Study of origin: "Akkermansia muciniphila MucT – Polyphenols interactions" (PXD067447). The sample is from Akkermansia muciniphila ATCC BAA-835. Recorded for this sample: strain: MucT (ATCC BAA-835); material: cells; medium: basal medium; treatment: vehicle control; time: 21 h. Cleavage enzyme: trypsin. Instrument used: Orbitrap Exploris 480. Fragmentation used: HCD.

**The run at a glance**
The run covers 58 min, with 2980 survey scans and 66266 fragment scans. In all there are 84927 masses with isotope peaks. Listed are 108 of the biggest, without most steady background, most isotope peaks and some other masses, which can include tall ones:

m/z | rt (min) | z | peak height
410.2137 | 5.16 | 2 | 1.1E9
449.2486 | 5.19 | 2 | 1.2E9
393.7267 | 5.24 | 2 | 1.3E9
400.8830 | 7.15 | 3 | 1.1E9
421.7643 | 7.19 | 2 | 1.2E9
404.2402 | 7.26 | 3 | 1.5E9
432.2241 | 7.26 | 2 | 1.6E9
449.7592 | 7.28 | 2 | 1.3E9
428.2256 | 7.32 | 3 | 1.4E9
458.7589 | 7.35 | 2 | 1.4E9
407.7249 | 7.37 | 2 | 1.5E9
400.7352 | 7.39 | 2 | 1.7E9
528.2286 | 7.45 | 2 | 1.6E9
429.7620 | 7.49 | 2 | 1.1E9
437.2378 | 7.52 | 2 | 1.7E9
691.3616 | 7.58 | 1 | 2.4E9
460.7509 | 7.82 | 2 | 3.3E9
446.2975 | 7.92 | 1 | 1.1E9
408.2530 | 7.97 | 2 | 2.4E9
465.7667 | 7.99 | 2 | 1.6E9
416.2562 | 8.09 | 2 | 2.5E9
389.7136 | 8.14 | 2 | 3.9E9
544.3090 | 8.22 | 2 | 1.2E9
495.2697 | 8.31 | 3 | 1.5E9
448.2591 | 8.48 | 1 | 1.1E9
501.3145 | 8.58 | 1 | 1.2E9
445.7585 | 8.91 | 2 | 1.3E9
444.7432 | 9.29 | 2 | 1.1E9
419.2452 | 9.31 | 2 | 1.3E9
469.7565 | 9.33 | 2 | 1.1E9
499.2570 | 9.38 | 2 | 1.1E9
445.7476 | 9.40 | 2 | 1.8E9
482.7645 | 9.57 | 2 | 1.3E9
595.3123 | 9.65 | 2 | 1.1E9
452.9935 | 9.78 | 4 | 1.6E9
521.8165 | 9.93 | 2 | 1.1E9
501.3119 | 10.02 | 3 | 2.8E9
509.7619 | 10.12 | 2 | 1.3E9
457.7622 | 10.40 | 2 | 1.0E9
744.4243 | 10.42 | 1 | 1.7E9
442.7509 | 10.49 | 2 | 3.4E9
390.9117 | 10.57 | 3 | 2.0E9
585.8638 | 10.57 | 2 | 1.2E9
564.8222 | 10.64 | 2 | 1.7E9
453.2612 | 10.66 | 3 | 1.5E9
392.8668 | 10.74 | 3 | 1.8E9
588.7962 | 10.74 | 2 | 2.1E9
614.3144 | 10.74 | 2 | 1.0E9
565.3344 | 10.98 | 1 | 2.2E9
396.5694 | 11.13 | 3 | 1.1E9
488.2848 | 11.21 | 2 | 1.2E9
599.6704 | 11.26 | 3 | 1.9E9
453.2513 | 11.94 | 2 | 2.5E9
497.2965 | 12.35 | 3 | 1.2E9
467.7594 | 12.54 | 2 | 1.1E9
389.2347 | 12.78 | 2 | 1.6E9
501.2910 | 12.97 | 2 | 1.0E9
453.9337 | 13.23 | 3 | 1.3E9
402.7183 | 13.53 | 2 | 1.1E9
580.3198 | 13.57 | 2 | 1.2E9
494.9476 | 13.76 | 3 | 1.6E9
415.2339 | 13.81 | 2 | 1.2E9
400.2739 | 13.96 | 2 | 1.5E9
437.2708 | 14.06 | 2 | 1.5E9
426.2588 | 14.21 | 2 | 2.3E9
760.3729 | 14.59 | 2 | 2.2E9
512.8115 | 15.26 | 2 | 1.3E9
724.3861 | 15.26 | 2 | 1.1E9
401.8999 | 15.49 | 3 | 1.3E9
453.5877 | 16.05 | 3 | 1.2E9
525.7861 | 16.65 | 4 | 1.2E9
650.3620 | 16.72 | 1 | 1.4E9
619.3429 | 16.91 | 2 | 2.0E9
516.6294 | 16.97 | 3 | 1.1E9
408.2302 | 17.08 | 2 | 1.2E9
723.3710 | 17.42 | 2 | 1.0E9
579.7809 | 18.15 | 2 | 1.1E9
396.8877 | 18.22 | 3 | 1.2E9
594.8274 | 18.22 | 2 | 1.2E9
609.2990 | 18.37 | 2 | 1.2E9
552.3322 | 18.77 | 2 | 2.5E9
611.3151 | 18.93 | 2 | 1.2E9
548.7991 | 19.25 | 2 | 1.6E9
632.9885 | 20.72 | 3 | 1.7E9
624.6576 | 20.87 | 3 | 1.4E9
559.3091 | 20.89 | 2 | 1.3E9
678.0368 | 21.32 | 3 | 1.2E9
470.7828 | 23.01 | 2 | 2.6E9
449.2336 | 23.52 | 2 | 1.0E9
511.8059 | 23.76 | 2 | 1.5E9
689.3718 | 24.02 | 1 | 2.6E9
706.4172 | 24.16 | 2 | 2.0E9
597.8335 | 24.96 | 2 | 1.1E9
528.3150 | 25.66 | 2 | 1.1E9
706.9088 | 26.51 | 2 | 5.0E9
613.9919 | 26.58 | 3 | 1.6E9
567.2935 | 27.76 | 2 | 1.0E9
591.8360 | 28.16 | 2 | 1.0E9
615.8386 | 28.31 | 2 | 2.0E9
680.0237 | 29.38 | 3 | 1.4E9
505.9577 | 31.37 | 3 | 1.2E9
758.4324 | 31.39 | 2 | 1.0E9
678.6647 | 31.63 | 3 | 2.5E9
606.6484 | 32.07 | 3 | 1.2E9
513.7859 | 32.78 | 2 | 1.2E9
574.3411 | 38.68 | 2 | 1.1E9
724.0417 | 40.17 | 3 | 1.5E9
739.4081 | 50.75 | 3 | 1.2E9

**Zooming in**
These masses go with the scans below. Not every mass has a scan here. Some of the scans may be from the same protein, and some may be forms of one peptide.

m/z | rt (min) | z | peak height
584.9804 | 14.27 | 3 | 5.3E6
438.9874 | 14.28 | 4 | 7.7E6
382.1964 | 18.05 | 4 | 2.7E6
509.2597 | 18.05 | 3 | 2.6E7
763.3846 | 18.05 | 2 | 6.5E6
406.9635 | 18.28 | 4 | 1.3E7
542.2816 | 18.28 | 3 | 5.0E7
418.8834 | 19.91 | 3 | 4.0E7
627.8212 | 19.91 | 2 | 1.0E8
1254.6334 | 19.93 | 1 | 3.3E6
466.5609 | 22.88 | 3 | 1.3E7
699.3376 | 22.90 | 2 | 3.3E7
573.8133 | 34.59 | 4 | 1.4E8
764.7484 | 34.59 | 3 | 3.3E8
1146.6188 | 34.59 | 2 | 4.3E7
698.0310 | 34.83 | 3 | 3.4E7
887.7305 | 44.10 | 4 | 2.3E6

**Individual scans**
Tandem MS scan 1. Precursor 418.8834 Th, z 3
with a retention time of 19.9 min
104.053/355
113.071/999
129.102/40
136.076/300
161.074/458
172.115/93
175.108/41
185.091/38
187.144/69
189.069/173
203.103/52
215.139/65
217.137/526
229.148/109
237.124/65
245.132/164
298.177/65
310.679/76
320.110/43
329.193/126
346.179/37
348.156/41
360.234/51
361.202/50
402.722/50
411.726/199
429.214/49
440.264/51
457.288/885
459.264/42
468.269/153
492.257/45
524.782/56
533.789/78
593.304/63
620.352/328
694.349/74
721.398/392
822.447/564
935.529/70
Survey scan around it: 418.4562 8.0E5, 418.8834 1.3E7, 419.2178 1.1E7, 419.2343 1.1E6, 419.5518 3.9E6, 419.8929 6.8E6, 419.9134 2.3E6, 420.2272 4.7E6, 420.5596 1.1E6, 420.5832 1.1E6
Marked peaks:
m/z 104.053: immonium M
m/z 129.102: y1-H2O
m/z 136.076: immonium Y
m/z 161.074: a2
m/z 175.108: int(TT-CO)
m/z 185.091: int(TT-H2O)
m/z 187.144: int(LT-CO)
m/z 189.069: b2
m/z 203.103: int(TT)
m/z 215.139: int(LT)
m/z 217.137: int(ML-CO)
m/z 229.148: y4++
m/z 245.132: int(ML)
m/z 310.679: y5++
m/z 320.110: b3
m/z 346.179: int(MLT)
m/z 360.234: y3
m/z 361.202: y6++
m/z 402.722: y7-H2O++
m/z 411.726: y7++
m/z 440.264: y4-NH3
m/z 457.288: y4
m/z 459.264: y8-H2O++
m/z 468.269: y8++
m/z 524.782: y9-H2O++
m/z 533.789: y9++
m/z 620.352: y5
m/z 721.398: y6
m/z 822.447: y7
m/z 935.529: y8
Best candidate: GMMLTTYPGRK
ID confidence: 99%
From: Uncharacterized protein (Amuc_0174, B2ULX4)

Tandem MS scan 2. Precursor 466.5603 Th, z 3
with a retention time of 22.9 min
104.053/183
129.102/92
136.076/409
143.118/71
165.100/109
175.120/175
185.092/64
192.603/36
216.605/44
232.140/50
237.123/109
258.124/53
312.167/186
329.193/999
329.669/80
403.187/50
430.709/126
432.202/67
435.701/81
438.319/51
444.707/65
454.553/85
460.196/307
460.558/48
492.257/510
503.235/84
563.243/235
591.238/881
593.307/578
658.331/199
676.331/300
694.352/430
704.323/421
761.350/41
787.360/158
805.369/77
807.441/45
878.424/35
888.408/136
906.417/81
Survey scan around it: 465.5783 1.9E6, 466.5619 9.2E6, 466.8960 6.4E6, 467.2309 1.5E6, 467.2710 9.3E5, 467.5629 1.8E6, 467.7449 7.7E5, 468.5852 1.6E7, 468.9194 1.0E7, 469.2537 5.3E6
Marked peaks:
m/z 104.053: immonium M
m/z 136.076: immonium Y
m/z 165.100: y3++
m/z 175.120: y1
m/z 232.140: y2
m/z 312.167: y3-NH3
m/z 329.193: y3
m/z 403.187: b7++
m/z 432.202: a4
m/z 444.707: b8-H2O++
m/z 460.196: b4
m/z 460.558: prec-H2O+++
m/z 492.257: y4
m/z 563.243: a5
m/z 591.238: b5
m/z 593.307: y5
m/z 676.331: a6
m/z 694.352: y6
m/z 704.323: b6
m/z 787.360: b7-H2O
m/z 805.369: b7
m/z 807.441: y7
m/z 878.424: a8
m/z 888.408: b8-H2O
m/z 906.417: b8
Best candidate: DRGMMLTTYPGR
ID confidence: 99%
From: Uncharacterized protein (Amuc_0174, B2ULX4)

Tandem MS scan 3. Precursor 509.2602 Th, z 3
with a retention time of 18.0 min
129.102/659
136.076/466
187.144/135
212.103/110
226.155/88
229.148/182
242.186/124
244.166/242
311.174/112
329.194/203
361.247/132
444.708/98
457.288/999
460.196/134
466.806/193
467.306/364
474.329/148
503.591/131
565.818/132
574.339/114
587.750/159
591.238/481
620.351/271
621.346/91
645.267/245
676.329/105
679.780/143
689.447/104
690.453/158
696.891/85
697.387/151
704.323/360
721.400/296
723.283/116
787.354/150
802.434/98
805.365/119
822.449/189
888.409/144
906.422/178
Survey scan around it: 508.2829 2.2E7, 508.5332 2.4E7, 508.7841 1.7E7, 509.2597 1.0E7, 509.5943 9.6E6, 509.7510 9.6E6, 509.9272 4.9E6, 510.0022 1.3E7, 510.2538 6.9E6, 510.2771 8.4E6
Relative to scan 2, this peptide measures about 128.10 Da heavier. Shared peaks include scan 2's b4, b5, b6, b7 and b8. Shifted by that mass, divided by the ion's charge: scan 2's y3 to 457.288 (y4 here), y3++ to 229.148 (y4++ here), y4 to 620.351 (y5 here), y5 to 721.400 (y6 here), y6 to 822.449 (y7 here).
Marked peaks:
m/z 129.102: y1-H2O
m/z 136.076: immonium Y
m/z 229.148: y4++
m/z 444.708: b8-H2O++
m/z 457.288: y4
m/z 460.196: b4
m/z 591.238: b5
m/z 620.351: y5
m/z 676.329: a6
m/z 704.323: b6
m/z 721.400: y6
m/z 787.354: b7-H2O
m/z 805.365: b7
m/z 822.449: y7
m/z 888.409: b8-H2O
m/z 906.422: b8
Best candidate: DRGMMLTTYPGRK
ID confidence: 99%
From: Uncharacterized protein (Amuc_0174, B2ULX4)

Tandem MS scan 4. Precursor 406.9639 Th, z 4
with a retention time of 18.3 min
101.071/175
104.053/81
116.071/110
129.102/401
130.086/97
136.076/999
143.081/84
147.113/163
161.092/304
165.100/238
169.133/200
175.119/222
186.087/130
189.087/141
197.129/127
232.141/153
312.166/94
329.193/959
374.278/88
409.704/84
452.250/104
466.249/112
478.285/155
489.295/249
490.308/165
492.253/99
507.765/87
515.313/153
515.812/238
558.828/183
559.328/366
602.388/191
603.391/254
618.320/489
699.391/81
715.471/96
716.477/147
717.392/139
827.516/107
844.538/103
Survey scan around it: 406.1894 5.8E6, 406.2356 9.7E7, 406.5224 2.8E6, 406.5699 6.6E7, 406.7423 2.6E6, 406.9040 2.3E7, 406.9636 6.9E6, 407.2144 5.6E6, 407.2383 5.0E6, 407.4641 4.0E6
Compared with scan 2, this peptide measures about 227.17 Da heavier. Recurring here: scan 2's y1, y2, y3, y3++ and y4.
Marked peaks:
m/z 104.053: immonium M
m/z 136.076: immonium Y
m/z 165.100: y3++
m/z 175.119: y1
m/z 232.141: y2
m/z 312.166: y3-NH3
m/z 329.193: y3
m/z 409.704: b7++
m/z 466.249: b8++
m/z 492.253: y4
m/z 507.765: b9-H2O++
Best candidate: VKDRGMMLTTYPGR
ID confidence: 90%
From: Uncharacterized protein (Amuc_0174, B2ULX4)

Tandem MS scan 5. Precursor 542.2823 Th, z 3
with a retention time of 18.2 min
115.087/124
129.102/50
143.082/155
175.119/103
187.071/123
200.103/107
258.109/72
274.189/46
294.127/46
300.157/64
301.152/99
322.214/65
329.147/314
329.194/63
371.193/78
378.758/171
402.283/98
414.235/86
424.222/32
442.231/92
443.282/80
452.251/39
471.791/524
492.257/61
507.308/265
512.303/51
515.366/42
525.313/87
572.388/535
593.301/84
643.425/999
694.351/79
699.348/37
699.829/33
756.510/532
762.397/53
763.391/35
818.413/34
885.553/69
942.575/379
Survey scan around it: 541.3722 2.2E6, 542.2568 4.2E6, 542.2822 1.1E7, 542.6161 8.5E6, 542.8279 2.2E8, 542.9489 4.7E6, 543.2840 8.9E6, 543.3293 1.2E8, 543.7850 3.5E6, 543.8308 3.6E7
The same neutral mass as scan 4, in a different charge state and at about the same time. The peaks in common include scan 4's y1, y3 and y4.
Marked peaks:
m/z 175.119: y1
m/z 329.194: y3
m/z 492.257: y4
m/z 593.301: y5
m/z 694.351: y6
m/z 699.348: y12++
m/z 763.391: y13++
m/z 818.413: b7
Best candidate: VKDRGMMLTTYPGR
ID confidence: 90%
From: Uncharacterized protein (Amuc_0174, B2ULX4)
Probably co-isolated: AAGEIAGLKVR, charge 2, m/z 542.83; its peaks: b2 143.082, b3 200.103, y2 274.189, b4 329.147, y3 402.283, b5 442.231, y4 515.366, y5 572.388, y6 643.425, y7 756.510, y8 885.553, y9 942.575

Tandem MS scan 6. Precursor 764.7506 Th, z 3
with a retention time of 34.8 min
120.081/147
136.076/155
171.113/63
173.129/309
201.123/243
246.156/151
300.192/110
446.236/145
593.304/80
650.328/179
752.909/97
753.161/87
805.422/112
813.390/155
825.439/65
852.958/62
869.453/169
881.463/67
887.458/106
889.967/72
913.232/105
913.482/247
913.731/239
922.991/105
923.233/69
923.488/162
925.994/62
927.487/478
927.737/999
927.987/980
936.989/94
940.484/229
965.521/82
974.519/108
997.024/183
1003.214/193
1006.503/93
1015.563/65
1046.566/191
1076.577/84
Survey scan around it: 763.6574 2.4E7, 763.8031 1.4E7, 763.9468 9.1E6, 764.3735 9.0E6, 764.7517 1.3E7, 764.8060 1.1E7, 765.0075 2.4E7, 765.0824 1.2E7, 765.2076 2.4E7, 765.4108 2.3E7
Marked peaks:
m/z 120.081: immonium F
m/z 173.129: a2
m/z 201.123: b2
m/z 300.192: b3
m/z 825.439: y15++
m/z 889.967: y16++
m/z 940.484: y17++
m/z 997.024: y18++
m/z 1046.566: y19++
Best candidate: TVVLTELMIFKERPGAASSDK
ID confidence: 90%
From: Uncharacterized protein (Amuc_0174, B2ULX4)

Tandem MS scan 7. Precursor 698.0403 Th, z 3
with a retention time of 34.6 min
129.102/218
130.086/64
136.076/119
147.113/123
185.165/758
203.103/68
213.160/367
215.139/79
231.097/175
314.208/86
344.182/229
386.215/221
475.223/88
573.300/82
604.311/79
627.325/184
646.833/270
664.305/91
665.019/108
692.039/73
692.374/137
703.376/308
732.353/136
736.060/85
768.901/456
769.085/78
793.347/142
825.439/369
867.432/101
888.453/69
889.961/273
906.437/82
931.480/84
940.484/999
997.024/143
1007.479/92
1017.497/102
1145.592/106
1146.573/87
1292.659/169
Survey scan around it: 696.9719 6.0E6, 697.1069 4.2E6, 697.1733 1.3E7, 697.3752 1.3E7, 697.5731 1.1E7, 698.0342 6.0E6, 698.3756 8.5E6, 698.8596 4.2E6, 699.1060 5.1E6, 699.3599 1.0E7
Against scan 6, this peptide measures about 200.13 Da lighter. The peaks in common include that scan's y15++, y16++, y17++ and y18++.
Marked peaks:
m/z 129.102: y1-H2O
m/z 130.086: y1-NH3
m/z 147.113: y1
m/z 185.165: a2
m/z 203.103: int(TE-CO)
m/z 213.160: b2
m/z 215.139: int(LT)
m/z 231.097: int(TE)
m/z 314.208: b3
m/z 344.182: int(LTE)
m/z 475.223: int(TELM)
m/z 573.300: y11++
m/z 627.325: y17+++
m/z 646.833: y12++
m/z 665.019: y18+++
m/z 692.039: prec-H2O+++
m/z 692.374: prec-NH3+++
m/z 703.376: y13++
m/z 732.353: y8
m/z 768.901: y14++
m/z 825.439: y15++
m/z 888.453: y9
m/z 889.961: y16++
m/z 931.480: y17-H2O++
m/z 940.484: y17++
m/z 997.024: y18++
m/z 1017.497: y10
m/z 1145.592: y11
m/z 1292.659: y12
Best candidate: VLTELMIFKERPGAASSDK
ID confidence: 99%
From: Uncharacterized protein (Amuc_0174, B2ULX4)

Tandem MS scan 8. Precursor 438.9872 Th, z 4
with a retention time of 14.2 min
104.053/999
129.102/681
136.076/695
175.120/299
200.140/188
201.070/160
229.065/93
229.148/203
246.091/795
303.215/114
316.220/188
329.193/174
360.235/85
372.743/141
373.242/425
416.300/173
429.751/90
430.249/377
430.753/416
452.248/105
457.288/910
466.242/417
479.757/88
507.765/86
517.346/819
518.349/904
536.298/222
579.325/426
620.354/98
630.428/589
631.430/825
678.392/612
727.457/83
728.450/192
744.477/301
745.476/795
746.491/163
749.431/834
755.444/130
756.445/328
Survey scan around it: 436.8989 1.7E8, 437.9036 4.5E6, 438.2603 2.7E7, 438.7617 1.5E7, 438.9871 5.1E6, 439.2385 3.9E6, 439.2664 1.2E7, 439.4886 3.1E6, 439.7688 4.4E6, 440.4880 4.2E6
Against scan 4, this peptide measures about 128.09 Da heavier. Recurring here: that scan's b8++. Moved by the same mass, divided by the ion's charge: that scan's y1 to 303.215 (y2 here), y2 to 360.235 (y3 here), y3 to 457.288 (y4 here), y3++ to 229.148 (y4++ here), y4 to 620.354 (y5 here).
Marked peaks:
m/z 104.053: immonium M
m/z 129.102: y1-H2O
m/z 136.076: immonium Y
m/z 229.148: y4++
m/z 303.215: y2
m/z 360.235: y3
m/z 457.288: y4
m/z 466.242: b8++
m/z 507.765: b9-H2O++
m/z 620.354: y5
Best candidate: VKDRGMMLTTYPGRK
ID confidence: 90%
From: Uncharacterized protein (Amuc_0174, B2ULX4)
Probably co-isolated: MNITIKR, charge 2, m/z 438.26; its peaks: y1 175.120, b2 246.091, y3 416.300, y4 517.346, y5 630.428, y6 744.477

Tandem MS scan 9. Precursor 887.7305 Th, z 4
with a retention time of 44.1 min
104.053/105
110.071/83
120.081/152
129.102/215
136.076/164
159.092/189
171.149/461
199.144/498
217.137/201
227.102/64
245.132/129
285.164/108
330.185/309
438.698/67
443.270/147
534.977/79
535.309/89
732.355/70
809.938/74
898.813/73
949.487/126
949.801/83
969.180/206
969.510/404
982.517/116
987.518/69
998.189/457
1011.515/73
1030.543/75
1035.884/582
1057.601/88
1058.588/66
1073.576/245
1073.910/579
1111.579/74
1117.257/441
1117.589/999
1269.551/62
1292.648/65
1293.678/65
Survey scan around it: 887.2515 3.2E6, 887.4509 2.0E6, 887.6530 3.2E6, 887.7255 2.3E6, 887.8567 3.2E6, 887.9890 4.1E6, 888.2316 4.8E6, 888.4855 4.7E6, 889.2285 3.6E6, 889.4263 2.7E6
Marked peaks:
m/z 104.053: immonium M
m/z 120.081: immonium F
m/z 129.102: y1-H2O
m/z 171.149: a2
m/z 199.144: b2
m/z 217.137: int(MI-CO)
m/z 245.132: int(MI)
m/z 330.185: b3
m/z 443.270: b4
m/z 732.355: y8
m/z 969.180: y27+++
m/z 969.510: y27+++ isotope
m/z 998.189: y28+++
m/z 1035.884: y29+++
m/z 1073.576: y30+++
m/z 1073.910: y30+++ isotope
m/z 1117.257: y31+++
m/z 1117.589: y31+++ isotope
Best candidate: VVMIISPDSTGRTVVLTELMIFKERPGAASSDK
ID confidence: 60%
Could also be: anything else, 40%
From: Uncharacterized protein (Amuc_0174, B2ULX4), if the peptide is right

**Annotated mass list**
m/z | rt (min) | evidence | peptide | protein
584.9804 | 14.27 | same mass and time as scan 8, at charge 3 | VKDRGMMLTTYPGRK | Uncharacterized protein (B2ULX4)
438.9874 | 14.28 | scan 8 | VKDRGMMLTTYPGRK | Uncharacterized protein (B2ULX4)
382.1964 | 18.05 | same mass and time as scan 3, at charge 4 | DRGMMLTTYPGRK | Uncharacterized protein (B2ULX4)
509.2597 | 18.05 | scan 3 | DRGMMLTTYPGRK | Uncharacterized protein (B2ULX4)
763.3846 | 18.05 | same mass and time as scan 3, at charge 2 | DRGMMLTTYPGRK | Uncharacterized protein (B2ULX4)
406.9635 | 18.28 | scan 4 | VKDRGMMLTTYPGR | Uncharacterized protein (B2ULX4)
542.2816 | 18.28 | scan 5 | VKDRGMMLTTYPGR | Uncharacterized protein (B2ULX4)
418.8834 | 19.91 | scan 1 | GMMLTTYPGRK | Uncharacterized protein (B2ULX4)
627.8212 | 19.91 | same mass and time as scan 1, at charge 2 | GMMLTTYPGRK | Uncharacterized protein (B2ULX4)
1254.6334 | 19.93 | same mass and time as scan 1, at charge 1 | GMMLTTYPGRK | Uncharacterized protein (B2ULX4)
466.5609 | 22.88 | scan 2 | DRGMMLTTYPGR | Uncharacterized protein (B2ULX4)
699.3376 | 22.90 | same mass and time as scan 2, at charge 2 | DRGMMLTTYPGR | Uncharacterized protein (B2ULX4)
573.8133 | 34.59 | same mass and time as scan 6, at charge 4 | TVVLTELMIFKERPGAASSDK | Uncharacterized protein (B2ULX4)
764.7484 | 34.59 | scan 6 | TVVLTELMIFKERPGAASSDK | Uncharacterized protein (B2ULX4)
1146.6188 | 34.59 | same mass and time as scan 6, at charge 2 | TVVLTELMIFKERPGAASSDK | Uncharacterized protein (B2ULX4)
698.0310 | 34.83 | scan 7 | VLTELMIFKERPGAASSDK | Uncharacterized protein (B2ULX4)
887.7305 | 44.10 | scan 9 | VVMIISPDSTGRTVVLTELMIFKERPGAASSDK (uncertain) | Uncharacterized protein (B2ULX4), if the peptide is right

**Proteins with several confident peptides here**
- Scans 1, 2, 3, 4, 5, 6, 7 and 8: 7 peptides of Uncharacterized protein (Amuc_0174, B2ULX4). These scans cover residues 238-252 and 265-285 of its 285 residues. Scan 9 may belong here too.